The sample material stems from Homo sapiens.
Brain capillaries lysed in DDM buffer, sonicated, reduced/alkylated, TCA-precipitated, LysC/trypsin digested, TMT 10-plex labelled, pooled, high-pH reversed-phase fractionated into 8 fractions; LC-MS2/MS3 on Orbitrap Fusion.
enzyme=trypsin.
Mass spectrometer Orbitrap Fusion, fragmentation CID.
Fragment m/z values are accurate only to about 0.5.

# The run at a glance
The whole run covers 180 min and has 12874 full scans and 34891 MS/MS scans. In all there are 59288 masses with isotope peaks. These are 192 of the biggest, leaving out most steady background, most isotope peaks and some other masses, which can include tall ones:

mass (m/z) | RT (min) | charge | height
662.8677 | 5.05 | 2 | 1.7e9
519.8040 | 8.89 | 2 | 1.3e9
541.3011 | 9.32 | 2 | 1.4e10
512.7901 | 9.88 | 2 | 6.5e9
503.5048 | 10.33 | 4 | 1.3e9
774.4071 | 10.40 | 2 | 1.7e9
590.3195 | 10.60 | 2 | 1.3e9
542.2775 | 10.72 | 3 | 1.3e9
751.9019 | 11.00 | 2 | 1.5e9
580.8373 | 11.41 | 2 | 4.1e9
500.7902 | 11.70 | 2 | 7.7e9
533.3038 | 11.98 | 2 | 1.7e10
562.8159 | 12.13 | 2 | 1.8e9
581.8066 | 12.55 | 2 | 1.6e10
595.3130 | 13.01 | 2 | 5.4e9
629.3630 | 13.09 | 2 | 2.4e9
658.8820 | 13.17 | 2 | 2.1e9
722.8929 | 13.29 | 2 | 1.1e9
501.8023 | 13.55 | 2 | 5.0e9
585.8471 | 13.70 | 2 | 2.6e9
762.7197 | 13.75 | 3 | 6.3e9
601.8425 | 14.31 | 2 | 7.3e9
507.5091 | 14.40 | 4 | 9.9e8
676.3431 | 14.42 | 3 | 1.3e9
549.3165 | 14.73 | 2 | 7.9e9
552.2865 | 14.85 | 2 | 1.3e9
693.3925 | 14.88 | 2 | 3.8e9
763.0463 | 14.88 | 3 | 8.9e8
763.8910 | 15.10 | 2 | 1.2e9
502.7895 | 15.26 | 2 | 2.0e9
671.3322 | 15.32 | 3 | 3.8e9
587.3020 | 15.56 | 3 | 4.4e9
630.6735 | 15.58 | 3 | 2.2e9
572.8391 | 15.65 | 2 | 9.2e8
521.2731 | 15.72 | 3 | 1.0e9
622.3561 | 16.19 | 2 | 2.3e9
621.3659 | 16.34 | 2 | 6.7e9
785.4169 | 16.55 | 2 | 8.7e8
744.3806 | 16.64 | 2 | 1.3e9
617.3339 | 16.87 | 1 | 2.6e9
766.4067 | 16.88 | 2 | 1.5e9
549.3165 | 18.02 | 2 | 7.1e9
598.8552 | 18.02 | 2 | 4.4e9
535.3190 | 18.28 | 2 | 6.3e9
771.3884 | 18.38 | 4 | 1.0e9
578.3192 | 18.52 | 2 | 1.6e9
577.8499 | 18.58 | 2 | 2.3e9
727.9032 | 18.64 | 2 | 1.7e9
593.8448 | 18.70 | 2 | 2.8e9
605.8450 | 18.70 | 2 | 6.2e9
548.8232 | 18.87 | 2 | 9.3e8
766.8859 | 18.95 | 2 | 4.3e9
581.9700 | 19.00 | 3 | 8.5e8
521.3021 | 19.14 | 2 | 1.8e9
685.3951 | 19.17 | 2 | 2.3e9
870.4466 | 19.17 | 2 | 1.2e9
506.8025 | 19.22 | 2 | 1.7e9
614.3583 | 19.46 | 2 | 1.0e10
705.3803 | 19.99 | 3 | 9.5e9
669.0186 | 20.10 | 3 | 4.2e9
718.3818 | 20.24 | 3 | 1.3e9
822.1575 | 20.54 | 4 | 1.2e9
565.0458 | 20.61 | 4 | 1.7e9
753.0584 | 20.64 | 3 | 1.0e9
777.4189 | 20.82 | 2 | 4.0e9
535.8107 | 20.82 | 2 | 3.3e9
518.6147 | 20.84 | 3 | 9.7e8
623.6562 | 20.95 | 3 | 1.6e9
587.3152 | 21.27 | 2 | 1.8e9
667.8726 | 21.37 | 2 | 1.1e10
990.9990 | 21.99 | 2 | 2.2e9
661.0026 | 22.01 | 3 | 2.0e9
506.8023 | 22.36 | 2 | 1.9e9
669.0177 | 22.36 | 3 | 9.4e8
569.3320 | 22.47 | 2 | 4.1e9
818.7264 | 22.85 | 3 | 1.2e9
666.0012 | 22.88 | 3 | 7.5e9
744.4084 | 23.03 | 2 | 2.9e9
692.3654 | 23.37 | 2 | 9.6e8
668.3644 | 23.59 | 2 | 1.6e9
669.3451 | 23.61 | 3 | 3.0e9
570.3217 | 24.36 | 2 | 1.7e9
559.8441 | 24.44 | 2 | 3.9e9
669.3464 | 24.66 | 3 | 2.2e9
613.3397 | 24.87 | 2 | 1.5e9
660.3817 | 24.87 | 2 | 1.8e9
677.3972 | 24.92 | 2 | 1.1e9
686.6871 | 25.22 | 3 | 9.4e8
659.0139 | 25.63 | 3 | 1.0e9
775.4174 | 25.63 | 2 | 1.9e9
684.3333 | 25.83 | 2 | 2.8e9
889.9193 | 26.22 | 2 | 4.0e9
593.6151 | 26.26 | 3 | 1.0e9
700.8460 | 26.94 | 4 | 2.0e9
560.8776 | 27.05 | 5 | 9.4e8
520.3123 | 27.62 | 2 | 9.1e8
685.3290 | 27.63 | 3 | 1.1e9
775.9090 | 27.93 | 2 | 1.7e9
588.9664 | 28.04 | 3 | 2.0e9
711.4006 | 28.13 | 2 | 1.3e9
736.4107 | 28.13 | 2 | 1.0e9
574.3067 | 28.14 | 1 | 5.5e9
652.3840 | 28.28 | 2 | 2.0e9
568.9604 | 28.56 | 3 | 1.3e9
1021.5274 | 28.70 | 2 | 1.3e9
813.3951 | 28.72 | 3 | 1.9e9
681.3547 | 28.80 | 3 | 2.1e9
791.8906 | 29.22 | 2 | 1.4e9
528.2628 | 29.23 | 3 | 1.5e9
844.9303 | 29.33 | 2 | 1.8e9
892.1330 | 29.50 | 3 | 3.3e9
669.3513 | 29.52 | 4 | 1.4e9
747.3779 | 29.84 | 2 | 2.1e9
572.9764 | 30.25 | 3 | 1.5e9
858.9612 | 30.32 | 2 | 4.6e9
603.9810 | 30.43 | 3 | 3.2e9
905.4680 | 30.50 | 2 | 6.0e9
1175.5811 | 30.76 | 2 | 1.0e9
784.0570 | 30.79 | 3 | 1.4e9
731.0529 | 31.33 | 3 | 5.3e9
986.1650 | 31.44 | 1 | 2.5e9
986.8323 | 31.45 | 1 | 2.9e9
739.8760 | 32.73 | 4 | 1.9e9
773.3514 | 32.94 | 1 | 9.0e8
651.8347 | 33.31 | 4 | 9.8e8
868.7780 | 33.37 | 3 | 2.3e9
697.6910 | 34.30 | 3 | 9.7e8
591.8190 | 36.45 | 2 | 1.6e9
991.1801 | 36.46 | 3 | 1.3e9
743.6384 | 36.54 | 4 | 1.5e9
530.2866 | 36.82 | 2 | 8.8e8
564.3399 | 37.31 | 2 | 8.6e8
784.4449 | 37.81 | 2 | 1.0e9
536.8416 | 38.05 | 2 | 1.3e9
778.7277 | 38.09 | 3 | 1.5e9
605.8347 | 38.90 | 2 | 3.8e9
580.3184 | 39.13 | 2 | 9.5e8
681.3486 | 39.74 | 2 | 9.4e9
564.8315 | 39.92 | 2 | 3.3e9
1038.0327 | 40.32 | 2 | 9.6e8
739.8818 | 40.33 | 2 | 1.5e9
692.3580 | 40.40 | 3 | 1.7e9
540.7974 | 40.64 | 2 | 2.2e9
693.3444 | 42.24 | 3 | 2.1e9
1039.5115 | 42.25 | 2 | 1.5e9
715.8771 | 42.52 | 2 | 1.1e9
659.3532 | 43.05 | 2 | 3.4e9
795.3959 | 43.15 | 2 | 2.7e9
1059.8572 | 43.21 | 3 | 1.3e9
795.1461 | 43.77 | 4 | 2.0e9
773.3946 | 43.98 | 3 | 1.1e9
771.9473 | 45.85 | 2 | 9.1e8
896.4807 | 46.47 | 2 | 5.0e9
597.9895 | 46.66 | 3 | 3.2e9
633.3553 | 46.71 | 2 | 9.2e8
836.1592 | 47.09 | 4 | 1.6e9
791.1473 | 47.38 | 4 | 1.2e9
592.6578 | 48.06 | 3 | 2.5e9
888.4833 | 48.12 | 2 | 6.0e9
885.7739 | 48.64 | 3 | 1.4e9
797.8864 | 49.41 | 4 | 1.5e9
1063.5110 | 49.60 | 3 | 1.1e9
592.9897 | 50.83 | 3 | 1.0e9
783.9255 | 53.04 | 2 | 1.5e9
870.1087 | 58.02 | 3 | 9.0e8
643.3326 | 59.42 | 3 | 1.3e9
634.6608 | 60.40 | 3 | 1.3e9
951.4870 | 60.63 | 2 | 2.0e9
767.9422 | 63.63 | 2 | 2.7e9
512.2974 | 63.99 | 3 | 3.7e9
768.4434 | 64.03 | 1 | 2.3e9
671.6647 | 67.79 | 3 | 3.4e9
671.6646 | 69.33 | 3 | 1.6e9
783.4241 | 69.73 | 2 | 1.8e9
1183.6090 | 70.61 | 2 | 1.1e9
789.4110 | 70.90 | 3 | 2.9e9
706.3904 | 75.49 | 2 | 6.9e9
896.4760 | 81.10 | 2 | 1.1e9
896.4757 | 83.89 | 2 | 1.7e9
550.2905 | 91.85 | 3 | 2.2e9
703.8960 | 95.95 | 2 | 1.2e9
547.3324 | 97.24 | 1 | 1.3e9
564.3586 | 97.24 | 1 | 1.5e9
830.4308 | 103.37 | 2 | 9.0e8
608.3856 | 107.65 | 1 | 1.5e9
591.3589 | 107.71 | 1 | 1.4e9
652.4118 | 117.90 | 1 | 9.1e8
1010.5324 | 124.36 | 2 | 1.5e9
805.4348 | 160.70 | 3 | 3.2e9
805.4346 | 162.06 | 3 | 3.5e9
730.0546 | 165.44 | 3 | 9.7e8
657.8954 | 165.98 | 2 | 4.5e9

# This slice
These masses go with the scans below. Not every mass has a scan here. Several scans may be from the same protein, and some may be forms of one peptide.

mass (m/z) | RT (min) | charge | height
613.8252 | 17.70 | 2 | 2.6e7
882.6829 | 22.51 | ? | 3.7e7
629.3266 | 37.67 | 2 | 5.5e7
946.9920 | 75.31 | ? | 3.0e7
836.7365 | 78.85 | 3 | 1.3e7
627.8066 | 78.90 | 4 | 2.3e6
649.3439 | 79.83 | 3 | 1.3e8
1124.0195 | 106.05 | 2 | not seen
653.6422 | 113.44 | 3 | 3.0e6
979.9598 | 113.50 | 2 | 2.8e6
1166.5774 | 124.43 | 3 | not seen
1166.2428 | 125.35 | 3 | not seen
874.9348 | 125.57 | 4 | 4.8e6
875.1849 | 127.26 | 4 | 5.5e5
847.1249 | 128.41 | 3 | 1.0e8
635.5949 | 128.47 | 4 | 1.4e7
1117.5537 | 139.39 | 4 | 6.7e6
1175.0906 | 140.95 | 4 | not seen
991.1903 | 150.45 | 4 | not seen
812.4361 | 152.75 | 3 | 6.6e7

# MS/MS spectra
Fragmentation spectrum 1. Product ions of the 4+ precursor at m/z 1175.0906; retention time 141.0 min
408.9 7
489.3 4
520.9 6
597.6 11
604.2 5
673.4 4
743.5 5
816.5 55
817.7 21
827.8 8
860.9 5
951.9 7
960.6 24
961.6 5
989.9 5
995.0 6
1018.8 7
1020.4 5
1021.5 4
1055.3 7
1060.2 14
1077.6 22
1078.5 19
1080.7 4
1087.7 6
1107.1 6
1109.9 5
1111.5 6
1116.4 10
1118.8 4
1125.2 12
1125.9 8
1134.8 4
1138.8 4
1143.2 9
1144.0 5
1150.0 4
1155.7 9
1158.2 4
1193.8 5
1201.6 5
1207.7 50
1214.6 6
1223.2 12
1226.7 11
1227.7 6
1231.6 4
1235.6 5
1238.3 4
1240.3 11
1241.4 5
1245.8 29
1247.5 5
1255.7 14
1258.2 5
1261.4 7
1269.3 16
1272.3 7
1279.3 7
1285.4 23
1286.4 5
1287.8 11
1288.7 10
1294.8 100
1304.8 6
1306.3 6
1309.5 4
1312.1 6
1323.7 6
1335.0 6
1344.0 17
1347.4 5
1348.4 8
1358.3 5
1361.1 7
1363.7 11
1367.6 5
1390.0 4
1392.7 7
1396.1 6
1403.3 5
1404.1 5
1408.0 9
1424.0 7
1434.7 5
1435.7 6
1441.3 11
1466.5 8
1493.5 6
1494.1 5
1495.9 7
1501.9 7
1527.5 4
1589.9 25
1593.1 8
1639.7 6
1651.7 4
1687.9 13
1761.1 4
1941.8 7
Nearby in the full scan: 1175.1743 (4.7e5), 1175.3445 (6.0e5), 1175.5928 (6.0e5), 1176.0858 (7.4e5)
Peptide call: [TMT6plex]-HRIELTVDGNQVEAQSPNPASTSADTN[Deamidated]DPVFVGGFPDDLK[TMT6plex], low, 55%; [TMT6plex]-HRIELTVDGNQVEAQSPN[Deamidated]PASTSADTNDPVFVGGFPDDLK[TMT6plex], very low, 25%; [TMT6plex]-HRIELTVDGNQVEAQ[Deamidated]SPNPASTSADTNDPVFVGGFPDDLK[TMT6plex], very low, 5%
From: Laminin subunit alpha-2 (LAMA2, P24043)
Interpreted peaks, assuming the first:
b35³⁺	1294.8
y5	816.5
b32³⁺	1207.7
b34³⁺	1245.8
b28²⁺	1589.9
b15²⁺	960.6
y8	1077.6
b28³⁺	1060.2
b30²⁺	1687.9
b22²⁺	1287.8
b8²⁺	597.6
b33³⁺	1226.7
b30³⁺	1125.9
y12-H2O	1501.9
y10	1323.7
y7	1020.4
y2	489.3
y7 M+1	1021.5

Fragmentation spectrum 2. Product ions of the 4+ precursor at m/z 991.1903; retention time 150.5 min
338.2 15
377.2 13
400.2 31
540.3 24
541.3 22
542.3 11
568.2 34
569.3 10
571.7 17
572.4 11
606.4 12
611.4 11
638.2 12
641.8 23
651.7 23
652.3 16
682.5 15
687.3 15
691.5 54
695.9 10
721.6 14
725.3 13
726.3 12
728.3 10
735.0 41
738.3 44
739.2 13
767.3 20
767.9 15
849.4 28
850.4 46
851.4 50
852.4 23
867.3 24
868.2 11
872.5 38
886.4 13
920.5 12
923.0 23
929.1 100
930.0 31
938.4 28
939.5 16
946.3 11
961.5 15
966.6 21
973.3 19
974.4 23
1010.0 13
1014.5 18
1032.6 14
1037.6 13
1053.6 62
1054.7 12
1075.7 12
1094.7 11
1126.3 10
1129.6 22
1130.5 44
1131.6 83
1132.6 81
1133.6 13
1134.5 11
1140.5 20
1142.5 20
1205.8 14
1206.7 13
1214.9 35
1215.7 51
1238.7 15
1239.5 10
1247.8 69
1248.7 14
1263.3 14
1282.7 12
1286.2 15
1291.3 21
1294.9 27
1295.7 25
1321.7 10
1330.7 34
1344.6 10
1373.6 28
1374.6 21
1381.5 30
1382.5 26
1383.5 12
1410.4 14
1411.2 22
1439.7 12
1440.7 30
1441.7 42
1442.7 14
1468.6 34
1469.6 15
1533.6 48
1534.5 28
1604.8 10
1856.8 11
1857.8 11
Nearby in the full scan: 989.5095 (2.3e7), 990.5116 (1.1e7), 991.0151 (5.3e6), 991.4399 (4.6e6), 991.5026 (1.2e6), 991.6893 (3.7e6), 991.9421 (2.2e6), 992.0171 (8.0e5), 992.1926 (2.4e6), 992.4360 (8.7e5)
Peptide call: [TMT6plex]-GLPNDC[Carbamidomethyl]QQC[Carbamidomethyl]AC[Carbamidomethyl]PLISSSN[Deamidated]NFSPSC[Carbamidomethyl]VAEGLDDYR, low, 55%; [TMT6plex]-GLPNDC[Carbamidomethyl]QQC[Carbamidomethyl]AC[Carbamidomethyl]PLISSSNN[Deamidated]FSPSC[Carbamidomethyl]VAEGLDDYR, low, 40%
From: Laminin subunit alpha-2 (LAMA2, P24043)
Interpreted peaks, assuming the first:
b14²⁺	929.1
b20²⁺	1247.8
y19²⁺	1053.6
y12²⁺	691.5
b11	1533.6
y6	738.3
y13²⁺	735.0
b13²⁺	872.5
y22²⁺	1214.9
y13	1468.6
y24²⁺	1330.7
y4	568.2
b2	400.2
y12	1381.5
b11 M+1	1534.5
y8	938.4
y7-H2O	849.4
b10	1373.6
y12 M+1	1382.5
y7	867.3
y16²⁺	923.0
b10 M+1	1374.6
b21²⁺	1291.3
y17²⁺	966.6
b8	1142.5
b7	1014.5
y8 M+1	939.5
b20-H2O²⁺	1238.7
y2	338.2
y13 M+1	1469.6
y23-H2O²⁺	1286.2
y18²⁺	1010.0
y6 M+1	739.2
b6	886.4
b14	1856.8
b4	611.4
b14 M+1	1857.8
y7 M+1	868.2
y4 M+1	569.3
y24-H2O²⁺	1321.7

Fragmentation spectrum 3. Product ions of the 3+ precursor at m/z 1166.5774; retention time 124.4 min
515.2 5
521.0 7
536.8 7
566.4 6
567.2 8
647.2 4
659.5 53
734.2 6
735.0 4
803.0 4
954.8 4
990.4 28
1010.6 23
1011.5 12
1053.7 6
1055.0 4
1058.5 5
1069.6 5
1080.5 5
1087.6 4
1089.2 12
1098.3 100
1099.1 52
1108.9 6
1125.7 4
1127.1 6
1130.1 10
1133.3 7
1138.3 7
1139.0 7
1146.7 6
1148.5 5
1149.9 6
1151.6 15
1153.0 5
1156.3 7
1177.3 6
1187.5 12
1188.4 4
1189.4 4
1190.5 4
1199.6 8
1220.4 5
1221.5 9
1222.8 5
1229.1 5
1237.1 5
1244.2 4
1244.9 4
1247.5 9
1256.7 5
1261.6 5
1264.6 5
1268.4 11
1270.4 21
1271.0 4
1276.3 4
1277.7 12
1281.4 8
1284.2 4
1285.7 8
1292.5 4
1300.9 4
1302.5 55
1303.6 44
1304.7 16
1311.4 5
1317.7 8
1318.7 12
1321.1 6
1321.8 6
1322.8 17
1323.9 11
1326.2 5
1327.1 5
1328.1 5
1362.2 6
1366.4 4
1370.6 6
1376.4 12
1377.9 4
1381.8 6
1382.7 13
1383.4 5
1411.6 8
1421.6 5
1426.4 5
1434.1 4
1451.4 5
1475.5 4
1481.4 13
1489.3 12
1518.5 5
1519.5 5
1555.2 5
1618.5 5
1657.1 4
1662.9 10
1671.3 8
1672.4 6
Peptide call: [TMT6plex]-GC[Carbamidomethyl]TVSPQVEDSEGTIQ[Deamidated]FDGEGYALVSRPIR, very low, 30%
From: Laminin subunit alpha-2 (LAMA2, P24043), if the peptide is right
Interpreted peaks:
y20²⁺	1098.3
b10	1302.5
y12²⁺	659.5
b10 M+1	1303.6
y18²⁺	990.4
y23²⁺	1270.4
y25²⁺	1382.7
b9	1187.5
y12	1317.7
b8	1058.5
b12 M+1	1519.5
b12	1518.5
b9 M+1	1188.4

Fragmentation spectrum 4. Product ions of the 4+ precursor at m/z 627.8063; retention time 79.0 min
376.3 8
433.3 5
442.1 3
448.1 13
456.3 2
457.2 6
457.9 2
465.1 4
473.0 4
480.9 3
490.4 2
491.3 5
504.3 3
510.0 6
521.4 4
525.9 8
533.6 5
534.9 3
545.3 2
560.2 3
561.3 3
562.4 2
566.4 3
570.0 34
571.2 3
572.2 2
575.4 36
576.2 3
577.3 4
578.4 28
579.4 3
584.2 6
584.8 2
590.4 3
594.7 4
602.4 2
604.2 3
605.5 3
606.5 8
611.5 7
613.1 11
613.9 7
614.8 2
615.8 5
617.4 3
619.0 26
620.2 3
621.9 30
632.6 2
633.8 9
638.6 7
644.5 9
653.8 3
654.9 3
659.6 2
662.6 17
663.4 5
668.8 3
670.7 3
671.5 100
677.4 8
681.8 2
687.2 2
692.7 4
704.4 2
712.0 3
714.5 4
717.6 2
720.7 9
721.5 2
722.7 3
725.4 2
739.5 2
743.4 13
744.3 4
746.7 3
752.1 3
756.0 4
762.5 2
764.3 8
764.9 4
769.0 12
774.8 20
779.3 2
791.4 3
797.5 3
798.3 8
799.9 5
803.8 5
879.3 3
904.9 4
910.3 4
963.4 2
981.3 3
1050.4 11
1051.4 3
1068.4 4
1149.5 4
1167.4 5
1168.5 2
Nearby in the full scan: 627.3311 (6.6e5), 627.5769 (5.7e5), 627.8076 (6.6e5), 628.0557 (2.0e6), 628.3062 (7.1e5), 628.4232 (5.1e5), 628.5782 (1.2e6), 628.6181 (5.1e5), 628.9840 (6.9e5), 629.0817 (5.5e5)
Peptide call: VSYDLGSGMASVVSNQNHNDGK[TMT6plex], very high, 99%
From: Laminin subunit alpha-2 (LAMA2, P24043)
Interpreted peaks:
y10²⁺	671.5
b12-H2O²⁺	575.4
y9²⁺	621.9
b5	578.4
y20³⁺	774.8
y4	662.6
y20-H2O³⁺	769.0
b13²⁺	633.8
y4-H2O or y17³⁺	644.5
y19³⁺ or y11²⁺	720.7
y12²⁺	764.3
y1	376.3
b5 M+1	579.4

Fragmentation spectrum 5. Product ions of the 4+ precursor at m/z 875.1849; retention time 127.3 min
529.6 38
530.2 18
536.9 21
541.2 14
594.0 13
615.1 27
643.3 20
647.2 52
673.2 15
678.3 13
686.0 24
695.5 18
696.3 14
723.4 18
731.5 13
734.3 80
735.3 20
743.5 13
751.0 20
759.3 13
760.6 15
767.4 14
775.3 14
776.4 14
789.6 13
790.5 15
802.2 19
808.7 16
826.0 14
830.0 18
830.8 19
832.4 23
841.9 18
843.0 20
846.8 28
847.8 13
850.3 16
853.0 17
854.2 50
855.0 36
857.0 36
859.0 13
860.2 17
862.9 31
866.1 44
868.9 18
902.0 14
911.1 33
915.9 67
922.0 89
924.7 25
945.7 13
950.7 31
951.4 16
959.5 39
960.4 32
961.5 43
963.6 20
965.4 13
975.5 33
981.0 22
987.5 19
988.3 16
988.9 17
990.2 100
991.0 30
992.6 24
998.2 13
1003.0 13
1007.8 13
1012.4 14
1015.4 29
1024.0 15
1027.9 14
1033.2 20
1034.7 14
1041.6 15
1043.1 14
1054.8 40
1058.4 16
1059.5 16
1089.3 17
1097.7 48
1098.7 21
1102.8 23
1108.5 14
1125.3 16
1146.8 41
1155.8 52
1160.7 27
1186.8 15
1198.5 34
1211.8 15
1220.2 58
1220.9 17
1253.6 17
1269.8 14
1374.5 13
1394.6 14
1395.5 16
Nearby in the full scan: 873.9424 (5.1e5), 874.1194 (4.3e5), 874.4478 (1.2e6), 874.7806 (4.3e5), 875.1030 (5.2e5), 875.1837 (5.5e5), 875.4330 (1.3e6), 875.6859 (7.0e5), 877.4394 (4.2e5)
Peptide call: [TMT6plex]-GC[Carbamidomethyl]TVSPQVEDSEGTIQFDGEGYALVSRPIR picked at isotope +1, high, 85%
From: Laminin subunit alpha-2 (LAMA2, P24043)
Interpreted peaks:
y18²⁺	990.2
y25³⁺	922.0
b5	734.3
y22²⁺	1220.2
y21²⁺	1155.8
b4	647.2
y15²⁺	854.2
y17²⁺	961.5
y19²⁺	1054.8
b7 or b16²⁺	959.5
y16²⁺	911.1
b16-H2O²⁺ or y26³⁺	950.7
b5 M+1	735.3
b17²⁺	1033.2
b8	1058.4
y23²⁺	1269.8
y4	541.2

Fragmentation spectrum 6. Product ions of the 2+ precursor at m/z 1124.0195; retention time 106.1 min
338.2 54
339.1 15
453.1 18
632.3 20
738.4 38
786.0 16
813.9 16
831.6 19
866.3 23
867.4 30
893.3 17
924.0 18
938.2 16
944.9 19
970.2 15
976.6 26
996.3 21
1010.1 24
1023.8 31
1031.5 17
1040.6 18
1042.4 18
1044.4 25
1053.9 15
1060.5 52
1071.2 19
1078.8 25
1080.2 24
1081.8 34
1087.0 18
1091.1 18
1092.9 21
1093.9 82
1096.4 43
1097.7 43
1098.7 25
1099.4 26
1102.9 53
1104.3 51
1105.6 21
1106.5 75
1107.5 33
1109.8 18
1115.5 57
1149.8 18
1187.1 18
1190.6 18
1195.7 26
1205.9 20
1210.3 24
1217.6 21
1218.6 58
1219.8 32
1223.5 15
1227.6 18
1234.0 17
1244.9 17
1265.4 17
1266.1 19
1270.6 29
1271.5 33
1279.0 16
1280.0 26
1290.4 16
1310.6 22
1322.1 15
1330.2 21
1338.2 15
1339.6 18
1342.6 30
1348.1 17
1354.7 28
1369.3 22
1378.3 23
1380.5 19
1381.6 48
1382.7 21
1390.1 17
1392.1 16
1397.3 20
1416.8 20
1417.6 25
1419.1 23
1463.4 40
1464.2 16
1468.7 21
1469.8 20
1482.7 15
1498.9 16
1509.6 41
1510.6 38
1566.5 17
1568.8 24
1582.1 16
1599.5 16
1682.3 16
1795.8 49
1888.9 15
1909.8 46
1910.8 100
Peptide call: [TMT6plex]-SSNNFSPSC[Carbamidomethyl]VAEGLDDYR, moderate, 80%
From: Laminin subunit alpha-2 (LAMA2, P24043), if the peptide is right
Interpreted peaks:
y2	338.2
y12	1381.6
b16	1909.8
b12	1509.6
b12 M+1	1510.6
y6	738.4
y7	867.4
b6	866.3
y12 M+1	1382.7
y13	1468.7
y13 M+1	1469.8
b4	632.3
b11	1380.5
y3	453.1

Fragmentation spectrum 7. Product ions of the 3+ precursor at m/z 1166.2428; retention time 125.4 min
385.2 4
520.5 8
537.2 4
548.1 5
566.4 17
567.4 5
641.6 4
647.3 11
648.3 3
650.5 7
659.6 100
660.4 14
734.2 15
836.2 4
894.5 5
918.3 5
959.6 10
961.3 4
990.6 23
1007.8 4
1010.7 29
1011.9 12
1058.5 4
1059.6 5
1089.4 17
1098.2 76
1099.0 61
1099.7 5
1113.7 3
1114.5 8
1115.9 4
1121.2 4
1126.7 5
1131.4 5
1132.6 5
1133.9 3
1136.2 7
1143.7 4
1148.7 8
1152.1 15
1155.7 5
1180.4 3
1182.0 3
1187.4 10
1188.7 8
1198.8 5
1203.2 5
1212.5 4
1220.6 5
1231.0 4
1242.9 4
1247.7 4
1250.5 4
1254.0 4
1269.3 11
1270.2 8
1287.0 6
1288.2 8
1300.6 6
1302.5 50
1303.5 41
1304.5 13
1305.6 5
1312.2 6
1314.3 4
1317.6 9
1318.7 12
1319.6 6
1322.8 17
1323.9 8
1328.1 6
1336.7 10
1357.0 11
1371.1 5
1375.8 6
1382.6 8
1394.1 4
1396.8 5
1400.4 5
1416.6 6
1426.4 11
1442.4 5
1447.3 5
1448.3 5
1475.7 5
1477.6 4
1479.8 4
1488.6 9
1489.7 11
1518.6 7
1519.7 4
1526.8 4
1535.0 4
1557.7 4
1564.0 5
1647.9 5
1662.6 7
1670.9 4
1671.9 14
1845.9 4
Peptide call: [TMT6plex]-GC[Carbamidomethyl]TVSPQVEDSEGTIQFDGEGYALVSRPIR, high, 90%
From: Laminin subunit alpha-2 (LAMA2, P24043)
Interpreted peaks:
y12²⁺	659.6
y20²⁺	1098.2
b10	1302.5
b10 M+1	1303.5
y10²⁺	566.4
y20-NH3²⁺ or y20-H2O²⁺	1089.4
b5	734.2
b25-H2O²⁺	1426.4
b4	647.3
y23²⁺	1269.3
b16²⁺ or b7	959.6
b9	1187.4
y12	1317.6
y25²⁺	1382.6
y10-NH3	1114.5
b12	1518.6
y8-NH3	894.5
b3	548.1
y21²⁺	1155.7
b13-H2O	1557.7
y17²⁺	961.3
b12 M+1	1519.7
b8	1058.5
y3	385.2
b4 M+1	648.3

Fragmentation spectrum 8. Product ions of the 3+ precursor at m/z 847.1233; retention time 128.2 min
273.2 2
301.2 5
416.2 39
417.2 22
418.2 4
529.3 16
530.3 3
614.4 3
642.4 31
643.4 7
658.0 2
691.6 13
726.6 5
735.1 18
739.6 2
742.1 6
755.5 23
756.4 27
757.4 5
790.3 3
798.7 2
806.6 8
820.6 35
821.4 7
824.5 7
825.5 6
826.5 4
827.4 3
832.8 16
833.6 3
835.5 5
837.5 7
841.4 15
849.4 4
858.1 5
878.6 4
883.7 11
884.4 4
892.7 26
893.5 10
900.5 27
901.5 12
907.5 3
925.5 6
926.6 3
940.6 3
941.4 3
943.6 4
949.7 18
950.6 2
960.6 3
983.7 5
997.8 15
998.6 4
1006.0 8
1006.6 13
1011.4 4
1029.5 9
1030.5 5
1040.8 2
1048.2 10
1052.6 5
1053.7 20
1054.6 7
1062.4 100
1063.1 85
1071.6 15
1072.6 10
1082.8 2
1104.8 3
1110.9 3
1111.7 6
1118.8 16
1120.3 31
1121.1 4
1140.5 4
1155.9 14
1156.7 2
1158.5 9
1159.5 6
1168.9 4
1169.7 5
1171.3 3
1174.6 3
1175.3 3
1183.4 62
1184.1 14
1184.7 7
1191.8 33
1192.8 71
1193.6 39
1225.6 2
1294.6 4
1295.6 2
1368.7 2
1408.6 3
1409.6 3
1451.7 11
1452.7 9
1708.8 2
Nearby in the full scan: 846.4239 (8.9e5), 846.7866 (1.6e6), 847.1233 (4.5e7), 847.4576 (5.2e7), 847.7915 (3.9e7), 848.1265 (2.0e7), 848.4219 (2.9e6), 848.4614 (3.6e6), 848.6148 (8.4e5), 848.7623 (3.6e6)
Peptide call: [TMT6plex]-ADLLLSTQPGREEGSPLELER, very high, 99%
From: Amino acid transporter heavy chain SLC3A2 (SLC3A2, P08195)
Interpreted peaks:
b18²⁺ or y19²⁺	1062.4
b20²⁺	1183.4
b2	416.2
b13²⁺	820.6
b4	642.4
y20²⁺	1120.3
y8	900.5
y6	756.4
b15²⁺ or y16²⁺	892.7
b5	755.5
y3	417.2
y17²⁺	949.7
y13²⁺	735.1
b19²⁺	1118.8
b3	529.3
b17²⁺	997.8
parent-H2O³⁺	841.4
b8	1071.6
b11²⁺	691.6
y8 M+1	901.5
y13-NH3	1451.7
b8 M+1	1072.6
y13-NH3 M+1	1452.7
y10	1158.5
y9	1029.5
y18²⁺	1006.0
b6-H2O	824.5
b4 M+1	643.4
b7-H2O	925.5
y10 M+1	1159.5
b1	301.2
y9 M+1	1030.5
y6 M+1	757.4
b7	943.6
y10-H2O	1140.5
y3 M+1	418.2
b3 M+1	530.3
b7-H2O M+1	926.6
a4	614.4
b10	1225.6
a1	273.2
y11²⁺	658.0

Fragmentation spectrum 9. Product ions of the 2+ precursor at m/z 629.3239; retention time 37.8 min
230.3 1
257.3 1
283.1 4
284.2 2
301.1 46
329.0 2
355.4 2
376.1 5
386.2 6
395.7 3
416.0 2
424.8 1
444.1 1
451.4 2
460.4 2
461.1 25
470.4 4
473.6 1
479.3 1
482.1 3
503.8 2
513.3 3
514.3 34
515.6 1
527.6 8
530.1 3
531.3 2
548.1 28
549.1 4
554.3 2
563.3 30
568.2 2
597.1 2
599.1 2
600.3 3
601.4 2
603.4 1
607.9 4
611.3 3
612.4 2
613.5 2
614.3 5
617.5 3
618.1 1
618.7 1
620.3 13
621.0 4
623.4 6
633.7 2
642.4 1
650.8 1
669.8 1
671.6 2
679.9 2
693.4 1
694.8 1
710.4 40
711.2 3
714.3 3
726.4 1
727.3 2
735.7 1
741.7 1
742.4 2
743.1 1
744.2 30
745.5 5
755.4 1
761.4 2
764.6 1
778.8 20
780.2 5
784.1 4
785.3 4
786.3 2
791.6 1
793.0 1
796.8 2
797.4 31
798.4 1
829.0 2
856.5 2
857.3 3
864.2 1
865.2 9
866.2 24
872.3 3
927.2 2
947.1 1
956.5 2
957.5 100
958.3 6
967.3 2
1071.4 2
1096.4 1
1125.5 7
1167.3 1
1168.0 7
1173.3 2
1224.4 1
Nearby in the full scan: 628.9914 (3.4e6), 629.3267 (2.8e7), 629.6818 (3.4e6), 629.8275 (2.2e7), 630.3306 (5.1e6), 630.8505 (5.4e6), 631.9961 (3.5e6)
Peptide call: [TMT6plex]-GVQPVSC[Carbamidomethyl]PAN, very high, 99%
From: Laminin subunit alpha-2 (LAMA2, P24043)
Interpreted peaks:
b7	957.5
y3	301.1
b5	710.4
b3	514.3
b6	797.4
y7	744.2
y5	548.1
y4	461.1
parent-H2O²⁺	620.3
b9	1125.5
b2	386.2
b7 M+1	958.3
y5 M+1	549.1
y3-H2O	283.1
b5 M+1	711.2
b4	611.3
y8	872.3
y5-H2O	530.1
b6 M+1	798.4

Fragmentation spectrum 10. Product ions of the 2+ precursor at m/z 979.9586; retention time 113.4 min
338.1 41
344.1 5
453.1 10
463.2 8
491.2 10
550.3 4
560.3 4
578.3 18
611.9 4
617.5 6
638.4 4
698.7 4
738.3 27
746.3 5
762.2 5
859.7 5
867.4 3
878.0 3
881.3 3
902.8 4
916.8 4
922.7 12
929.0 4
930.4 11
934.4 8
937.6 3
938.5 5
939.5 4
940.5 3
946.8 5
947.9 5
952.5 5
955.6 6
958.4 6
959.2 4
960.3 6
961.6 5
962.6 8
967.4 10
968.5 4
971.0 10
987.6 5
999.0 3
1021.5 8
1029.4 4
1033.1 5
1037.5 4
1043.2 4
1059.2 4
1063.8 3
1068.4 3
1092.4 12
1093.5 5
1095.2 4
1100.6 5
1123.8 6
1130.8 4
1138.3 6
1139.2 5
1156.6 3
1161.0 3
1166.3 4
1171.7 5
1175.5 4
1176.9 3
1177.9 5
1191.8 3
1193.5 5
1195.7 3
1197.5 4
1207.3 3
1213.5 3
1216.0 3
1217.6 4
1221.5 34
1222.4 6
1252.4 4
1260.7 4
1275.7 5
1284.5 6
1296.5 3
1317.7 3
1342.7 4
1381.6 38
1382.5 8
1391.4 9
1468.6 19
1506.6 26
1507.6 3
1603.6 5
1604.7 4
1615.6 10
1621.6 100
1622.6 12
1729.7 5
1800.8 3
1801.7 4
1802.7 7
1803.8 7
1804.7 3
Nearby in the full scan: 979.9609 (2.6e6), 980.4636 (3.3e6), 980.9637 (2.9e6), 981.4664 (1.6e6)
Peptide call: [TMT6plex]-NFSPSC[Carbamidomethyl]VAEGLDDYR, very high, 99%
From: Laminin subunit alpha-2 (LAMA2, P24043)
Interpreted peaks:
b13	1621.6
y2	338.1
y12	1381.6
b9	1221.5
y6	738.3
b12	1506.6
y13	1468.6
b3	578.3
b8	1092.4
b13 M+1	1622.6
b2	491.2
y3	453.1
parent-H2O²⁺	971.0
y14	1615.6
b11	1391.4
b7	1021.5
y12 M+1	1382.5
a2	463.2
b9 M+1	1222.4
y11	1284.5
b8 M+1	1093.5
a9	1193.5
b13-H2O	1603.6
b1	344.1
b3-H2O	560.3
a3	550.3
y10	1197.5
y9	1037.5
y7	867.4
b12 M+1	1507.6

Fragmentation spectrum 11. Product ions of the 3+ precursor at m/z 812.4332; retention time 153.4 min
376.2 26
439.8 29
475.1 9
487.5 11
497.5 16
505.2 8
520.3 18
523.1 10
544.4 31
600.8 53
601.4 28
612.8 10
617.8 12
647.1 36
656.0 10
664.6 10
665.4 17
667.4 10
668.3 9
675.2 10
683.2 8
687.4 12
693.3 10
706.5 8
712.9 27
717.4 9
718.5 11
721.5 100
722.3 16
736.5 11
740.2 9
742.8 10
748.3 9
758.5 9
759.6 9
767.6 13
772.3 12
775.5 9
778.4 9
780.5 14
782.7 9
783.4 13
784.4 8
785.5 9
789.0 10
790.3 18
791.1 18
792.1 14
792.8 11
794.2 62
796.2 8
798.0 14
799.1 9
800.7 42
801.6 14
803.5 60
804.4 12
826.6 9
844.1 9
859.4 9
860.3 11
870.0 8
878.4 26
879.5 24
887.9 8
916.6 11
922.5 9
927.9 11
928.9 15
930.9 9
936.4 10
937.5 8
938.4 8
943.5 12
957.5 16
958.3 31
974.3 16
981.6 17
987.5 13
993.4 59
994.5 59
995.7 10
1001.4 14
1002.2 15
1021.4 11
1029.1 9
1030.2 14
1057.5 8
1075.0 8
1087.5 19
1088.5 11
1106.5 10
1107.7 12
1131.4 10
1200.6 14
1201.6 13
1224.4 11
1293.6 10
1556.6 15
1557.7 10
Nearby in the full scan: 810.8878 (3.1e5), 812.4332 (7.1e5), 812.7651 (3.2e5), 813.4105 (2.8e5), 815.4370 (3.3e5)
Peptide call: [TMT6plex]-DDVAQTDLLQIDPNFGSK[TMT6plex] picked at isotope +1, high, 90%
From: Amino acid transporter heavy chain SLC3A2 (SLC3A2, P08195)
Interpreted peaks:
b11²⁺	721.5
y7	993.4
b9²⁺	600.8
b15²⁺	958.3
b8²⁺	544.4
y1	376.2
y6	878.4
b8	1087.5
y3	520.3
b7	974.3
b12	1556.6
b9	1200.6
b17²⁺	1030.2
b9 M+1	1201.6
y9²⁺	617.8
b8 M+1	1088.5
b12 M+1	1557.7
y8	1106.5
y4	667.4
b6	859.4

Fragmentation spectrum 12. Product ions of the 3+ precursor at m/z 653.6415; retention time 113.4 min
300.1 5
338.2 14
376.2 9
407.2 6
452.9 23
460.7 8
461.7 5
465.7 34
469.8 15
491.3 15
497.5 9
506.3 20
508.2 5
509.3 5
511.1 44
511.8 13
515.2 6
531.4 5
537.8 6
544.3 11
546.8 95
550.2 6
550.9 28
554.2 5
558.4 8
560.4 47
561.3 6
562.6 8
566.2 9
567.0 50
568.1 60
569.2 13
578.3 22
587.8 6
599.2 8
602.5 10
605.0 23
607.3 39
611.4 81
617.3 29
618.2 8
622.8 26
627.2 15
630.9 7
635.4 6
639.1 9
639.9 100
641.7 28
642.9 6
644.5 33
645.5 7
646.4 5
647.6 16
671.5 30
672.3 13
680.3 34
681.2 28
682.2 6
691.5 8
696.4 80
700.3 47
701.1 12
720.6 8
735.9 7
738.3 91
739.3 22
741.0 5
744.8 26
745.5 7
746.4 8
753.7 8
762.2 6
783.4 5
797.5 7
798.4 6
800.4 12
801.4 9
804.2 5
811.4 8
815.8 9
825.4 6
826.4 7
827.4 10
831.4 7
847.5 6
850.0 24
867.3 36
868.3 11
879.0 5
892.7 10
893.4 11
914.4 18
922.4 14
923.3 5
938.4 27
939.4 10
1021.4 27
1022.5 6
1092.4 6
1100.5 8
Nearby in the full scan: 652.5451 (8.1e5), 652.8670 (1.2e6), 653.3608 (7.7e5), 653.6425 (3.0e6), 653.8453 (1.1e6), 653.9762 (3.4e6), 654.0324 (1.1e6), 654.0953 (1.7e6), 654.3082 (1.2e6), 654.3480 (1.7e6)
The same neutral mass as scan 10, in a different charge state and at about the same time. The peaks in common include that scan's b2, b3, b7, b8, y2, y6 and y7.
Peptide call: [TMT6plex]-NFSPSC[Carbamidomethyl]VAEGLDDYR, very high, 99%
From: Laminin subunit alpha-2 (LAMA2, P24043)
Interpreted peaks:
b10²⁺	639.9
b8²⁺	546.8
y6	738.3
b9²⁺	611.4
b11²⁺	696.4
y4	568.1
b7²⁺	511.1
y7	867.3
y5	681.2
y8	938.4
b7	1021.4
b12-H2O²⁺	744.8
y6 M+1	739.3
b3	578.3
parent-H2O³⁺	647.6
y8²⁺	469.8
b2	491.3
b6	922.4
y2	338.2
y4 M+1	569.2
y7 M+1	868.3
b14²⁺	893.4
b9-H2O²⁺	602.5
y8 M+1	939.4
b12²⁺	753.7
b13²⁺	811.4
y12²⁺	691.5
b7 M+1	1022.5
b8	1092.4
b6 M+1	923.3

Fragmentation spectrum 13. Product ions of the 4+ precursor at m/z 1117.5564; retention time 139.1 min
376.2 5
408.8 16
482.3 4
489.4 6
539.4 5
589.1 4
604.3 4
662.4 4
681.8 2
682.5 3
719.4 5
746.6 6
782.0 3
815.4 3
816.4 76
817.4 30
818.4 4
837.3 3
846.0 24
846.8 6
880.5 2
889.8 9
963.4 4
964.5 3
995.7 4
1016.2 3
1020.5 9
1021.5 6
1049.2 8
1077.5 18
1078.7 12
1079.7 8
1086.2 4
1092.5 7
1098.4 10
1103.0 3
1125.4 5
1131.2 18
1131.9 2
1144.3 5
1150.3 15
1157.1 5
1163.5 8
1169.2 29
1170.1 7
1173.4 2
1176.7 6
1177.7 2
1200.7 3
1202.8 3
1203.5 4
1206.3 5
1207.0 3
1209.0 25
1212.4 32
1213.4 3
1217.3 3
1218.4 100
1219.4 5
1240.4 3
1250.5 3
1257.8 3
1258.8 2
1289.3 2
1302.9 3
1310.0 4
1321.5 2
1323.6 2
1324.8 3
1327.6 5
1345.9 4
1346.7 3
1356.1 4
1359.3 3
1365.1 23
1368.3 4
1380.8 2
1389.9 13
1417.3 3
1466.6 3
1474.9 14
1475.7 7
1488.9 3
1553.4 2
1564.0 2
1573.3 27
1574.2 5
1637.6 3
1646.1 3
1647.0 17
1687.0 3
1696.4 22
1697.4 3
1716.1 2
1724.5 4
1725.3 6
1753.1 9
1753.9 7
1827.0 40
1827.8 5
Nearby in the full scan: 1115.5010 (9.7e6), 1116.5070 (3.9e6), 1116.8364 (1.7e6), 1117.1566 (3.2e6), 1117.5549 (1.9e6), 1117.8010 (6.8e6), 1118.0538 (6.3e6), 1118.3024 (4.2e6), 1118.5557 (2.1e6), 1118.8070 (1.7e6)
Peptide call: HRIELTVDGNQVEAQSPNPASTSADTNDPVFVGGFPDDLK[TMT6plex], very high, 99%
From: Laminin subunit alpha-2 (LAMA2, P24043)
Interpreted peaks:
b35³⁺	1218.4
y5	816.4
y5 M+1	817.4
b34³⁺	1169.2
b15²⁺	846.0
y8	1077.5
b32³⁺	1131.2
y5²⁺	408.8
b33³⁺	1150.3
b28²⁺	1474.9
b16²⁺	889.8
b34²⁺	1753.1
y7	1020.5
y9	1176.7
y2	489.4
y1	376.2
y4	719.4
y6	963.4
y3	604.3
b27²⁺	1417.3
y27²⁺	1488.9
y28²⁺	1553.4
y9 M+1	1177.7
y10	1323.6

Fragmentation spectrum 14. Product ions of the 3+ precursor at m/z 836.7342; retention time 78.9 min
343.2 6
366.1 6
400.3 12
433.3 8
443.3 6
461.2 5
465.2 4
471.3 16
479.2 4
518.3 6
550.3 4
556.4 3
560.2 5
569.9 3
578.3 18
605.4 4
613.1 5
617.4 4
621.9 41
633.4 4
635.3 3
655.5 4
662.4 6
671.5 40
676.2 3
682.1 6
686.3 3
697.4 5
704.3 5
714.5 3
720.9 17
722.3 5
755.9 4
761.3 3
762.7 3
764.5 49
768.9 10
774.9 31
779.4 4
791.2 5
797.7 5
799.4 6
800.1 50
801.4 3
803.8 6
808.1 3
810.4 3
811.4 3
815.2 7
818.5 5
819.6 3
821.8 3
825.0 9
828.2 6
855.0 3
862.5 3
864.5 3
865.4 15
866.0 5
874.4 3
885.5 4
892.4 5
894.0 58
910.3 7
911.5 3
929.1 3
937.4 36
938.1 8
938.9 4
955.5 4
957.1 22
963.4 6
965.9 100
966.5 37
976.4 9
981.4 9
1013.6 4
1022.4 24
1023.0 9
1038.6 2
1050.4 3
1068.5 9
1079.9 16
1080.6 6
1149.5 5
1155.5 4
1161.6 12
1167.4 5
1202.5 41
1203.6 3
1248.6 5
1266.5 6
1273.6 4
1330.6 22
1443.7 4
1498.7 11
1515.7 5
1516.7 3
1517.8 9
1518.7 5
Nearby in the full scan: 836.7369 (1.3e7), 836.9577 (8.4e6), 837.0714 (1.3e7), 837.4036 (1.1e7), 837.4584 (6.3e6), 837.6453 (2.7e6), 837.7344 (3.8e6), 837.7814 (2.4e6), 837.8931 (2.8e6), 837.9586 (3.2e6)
Same neutral mass as scan 4, at another charge and at about the same time. Shared peaks include that scan's b5, y4, y9²⁺, y10²⁺, y12²⁺ and y20³⁺.
Peptide call: VSYDLGSGMASVVSNQNHNDGK[TMT6plex], very high, 99%
From: Laminin subunit alpha-2 (LAMA2, P24043)
Interpreted peaks:
y17²⁺	965.9
y15²⁺	894.0
y13²⁺	800.1
y12²⁺	764.5
y9²⁺	621.9
y10²⁺	671.5
y16²⁺	937.4
y20³⁺	774.9
y18²⁺	1022.4
y17-H2O²⁺	957.1
b5	578.3
y11²⁺	720.9
y19²⁺	1079.9
y14²⁺	865.4
y5²⁺	400.3
y20²⁺	1161.6
y20-H2O³⁺	768.9
b11	1068.5
b10	981.4
y2	433.3
b9	910.3
b10-H2O	963.4
b13	1266.5
y4	662.4
y5	799.4
b5-H2O	560.2
b9-H2O	892.4
b7-H2O	704.3
b7	722.3
b12	1167.4
b4	465.2
b8	779.4
y8	1155.5
b6	635.3
b20²⁺	1038.6

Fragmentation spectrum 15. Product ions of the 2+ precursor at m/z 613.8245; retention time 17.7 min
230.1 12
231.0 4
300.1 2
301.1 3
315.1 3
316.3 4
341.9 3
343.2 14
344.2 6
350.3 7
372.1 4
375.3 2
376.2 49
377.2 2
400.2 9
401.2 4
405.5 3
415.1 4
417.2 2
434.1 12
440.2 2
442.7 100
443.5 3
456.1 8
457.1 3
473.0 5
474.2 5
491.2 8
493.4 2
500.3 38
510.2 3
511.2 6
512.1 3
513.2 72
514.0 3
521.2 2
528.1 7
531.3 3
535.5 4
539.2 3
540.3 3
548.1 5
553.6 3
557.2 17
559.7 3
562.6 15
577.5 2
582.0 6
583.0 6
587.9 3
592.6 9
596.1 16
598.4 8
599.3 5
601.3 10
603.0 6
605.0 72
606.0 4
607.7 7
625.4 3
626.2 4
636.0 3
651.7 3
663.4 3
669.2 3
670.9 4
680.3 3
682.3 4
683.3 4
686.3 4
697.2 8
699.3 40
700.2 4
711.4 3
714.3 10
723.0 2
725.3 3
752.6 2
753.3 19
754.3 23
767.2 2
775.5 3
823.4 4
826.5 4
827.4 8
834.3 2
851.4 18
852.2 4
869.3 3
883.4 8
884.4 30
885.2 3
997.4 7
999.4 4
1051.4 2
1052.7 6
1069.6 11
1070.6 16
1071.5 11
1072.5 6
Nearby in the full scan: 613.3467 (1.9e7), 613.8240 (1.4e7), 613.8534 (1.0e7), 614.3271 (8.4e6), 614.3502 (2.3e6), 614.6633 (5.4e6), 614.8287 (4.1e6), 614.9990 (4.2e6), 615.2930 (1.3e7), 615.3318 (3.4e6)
Peptide call: INDGQWHK[TMT6plex], very high, 99%
From: Laminin subunit alpha-2 (LAMA2, P24043)
Interpreted peaks:
y5²⁺	442.7
y2	513.2
parent-H2O²⁺	605.0
y1	376.2
y3	699.3
y6²⁺	500.3
y5	884.4
b7	851.4
y7²⁺	557.2
b3	343.2
b6	714.3
b4	400.2
b6-NH3	697.2
y4	827.4
b5-NH3	511.2
b7 M+1	852.2
y3 M+1	700.2
a3	315.1
b5-H2O	510.2
b7-NH3	834.3
y1 M+1	377.2

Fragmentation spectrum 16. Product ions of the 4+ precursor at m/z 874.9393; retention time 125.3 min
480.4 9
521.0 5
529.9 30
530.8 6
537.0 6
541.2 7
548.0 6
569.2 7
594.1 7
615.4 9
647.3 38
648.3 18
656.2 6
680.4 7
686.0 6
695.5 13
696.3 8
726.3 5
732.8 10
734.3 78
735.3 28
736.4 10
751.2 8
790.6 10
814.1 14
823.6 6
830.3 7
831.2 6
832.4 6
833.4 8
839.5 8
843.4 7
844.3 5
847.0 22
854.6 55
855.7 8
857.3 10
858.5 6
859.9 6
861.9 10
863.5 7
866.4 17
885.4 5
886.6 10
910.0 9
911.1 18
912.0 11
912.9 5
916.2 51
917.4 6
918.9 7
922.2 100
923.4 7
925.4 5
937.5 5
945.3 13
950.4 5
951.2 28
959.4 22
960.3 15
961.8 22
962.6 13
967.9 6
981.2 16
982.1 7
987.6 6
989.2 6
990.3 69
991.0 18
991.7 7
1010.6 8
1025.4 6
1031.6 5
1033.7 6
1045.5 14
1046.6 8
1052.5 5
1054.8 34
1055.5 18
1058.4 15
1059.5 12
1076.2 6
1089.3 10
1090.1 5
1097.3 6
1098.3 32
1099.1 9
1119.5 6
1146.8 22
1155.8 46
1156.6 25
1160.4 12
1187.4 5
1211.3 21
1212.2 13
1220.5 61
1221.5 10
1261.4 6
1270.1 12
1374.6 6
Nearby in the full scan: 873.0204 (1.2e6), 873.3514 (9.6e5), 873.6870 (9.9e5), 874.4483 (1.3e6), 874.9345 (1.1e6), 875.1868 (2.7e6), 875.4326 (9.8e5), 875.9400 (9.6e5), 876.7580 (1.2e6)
Same neutral mass as scan 7, at another charge and at about the same time. Recurring here: scan 7's b4, b5, b8, y17²⁺, y20²⁺ and y21²⁺.
Peptide call: [TMT6plex]-GC[Carbamidomethyl]TVSPQVEDSEGTIQFDGEGYALVSRPIR, very high, 99%
From: Laminin subunit alpha-2 (LAMA2, P24043)
Interpreted peaks:
y25³⁺	922.2
b5	734.3
y18²⁺	990.3
y22²⁺	1220.5
y15²⁺	854.6
y21²⁺	1155.8
b4	647.3
y19²⁺	1054.8
y20²⁺	1098.3
b8²⁺	529.9
b5 M+1	735.3
b7 or b16²⁺	959.4
y17²⁺	961.8
y23³⁺	847.0
b4 M+1	648.3
y16²⁺	911.1
b8	1058.4
y23²⁺	1270.1
b8 M+1	1059.5
b15-H2O²⁺	886.6
y14²⁺	790.6
y4	541.2

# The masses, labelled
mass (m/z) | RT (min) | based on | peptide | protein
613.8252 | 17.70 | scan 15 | INDGQWHK[TMT6plex] | LAMA2
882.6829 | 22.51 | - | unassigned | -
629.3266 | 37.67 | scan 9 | [TMT6plex]-GVQPVSC[Carbamidomethyl]PAN | LAMA2
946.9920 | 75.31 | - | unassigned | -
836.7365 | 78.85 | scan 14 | VSYDLGSGMASVVSNQNHNDGK[TMT6plex] | LAMA2
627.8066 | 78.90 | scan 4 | VSYDLGSGMASVVSNQNHNDGK[TMT6plex] | LAMA2
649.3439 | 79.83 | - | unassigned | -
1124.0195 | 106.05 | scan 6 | [TMT6plex]-SSNNFSPSC[Carbamidomethyl]VAEGLDDYR (uncertain) | LAMA2, if the peptide is right
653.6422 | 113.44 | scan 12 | [TMT6plex]-NFSPSC[Carbamidomethyl]VAEGLDDYR | LAMA2
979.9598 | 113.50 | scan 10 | [TMT6plex]-NFSPSC[Carbamidomethyl]VAEGLDDYR | LAMA2
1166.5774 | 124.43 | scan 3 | [TMT6plex]-GC[Carbamidomethyl]TVSPQVEDSEGTIQ[Deamidated]FDGEGYALVSRPIR (only a guess) | LAMA2, if the peptide is right
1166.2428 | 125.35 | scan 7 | [TMT6plex]-GC[Carbamidomethyl]TVSPQVEDSEGTIQFDGEGYALVSRPIR | LAMA2
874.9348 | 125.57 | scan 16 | [TMT6plex]-GC[Carbamidomethyl]TVSPQVEDSEGTIQFDGEGYALVSRPIR | LAMA2
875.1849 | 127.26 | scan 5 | [TMT6plex]-GC[Carbamidomethyl]TVSPQVEDSEGTIQFDGEGYALVSRPIR picked at isotope +1 | LAMA2
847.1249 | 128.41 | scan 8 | [TMT6plex]-ADLLLSTQPGREEGSPLELER | SLC3A2
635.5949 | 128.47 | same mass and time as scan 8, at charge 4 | [TMT6plex]-ADLLLSTQPGREEGSPLELER | SLC3A2
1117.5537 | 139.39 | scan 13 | HRIELTVDGNQVEAQSPNPASTSADTNDPVFVGGFPDDLK[TMT6plex] | LAMA2
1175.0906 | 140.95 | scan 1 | [TMT6plex]-HRIELTVDGNQVEAQSPNPASTSADTN[Deamidated]DPVFVGGFPDDLK[TMT6plex] (site uncertain) | LAMA2
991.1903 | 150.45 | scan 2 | [TMT6plex]-GLPNDC[Carbamidomethyl]QQC[Carbamidomethyl]AC[Carbamidomethyl]PLISSSN[Deamidated]NFSPSC[Carbamidomethyl]VAEGLDDYR (site uncertain) | LAMA2
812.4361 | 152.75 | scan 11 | [TMT6plex]-DDVAQTDLLQIDPNFGSK[TMT6plex] picked at isotope +1 | SLC3A2

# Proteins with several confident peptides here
- Scans 1, 2, 4, 5, 7, 9, 10, 12, 13, 14, 15 and 16: 7 peptides of Laminin subunit alpha-2 (LAMA2, P24043). These scans cover residues 1461-1493, 2327-2356, 2400-2421, 2842-2849, 3035-3074 and 3113-3122 of its 3122 residues. Scans 3 and 6 may belong here too.
- Scans 8 and 11: 2 peptides of Amino acid transporter heavy chain SLC3A2 (SLC3A2, P08195). These scans cover residues 270-287 and 593-613 of its 630 residues.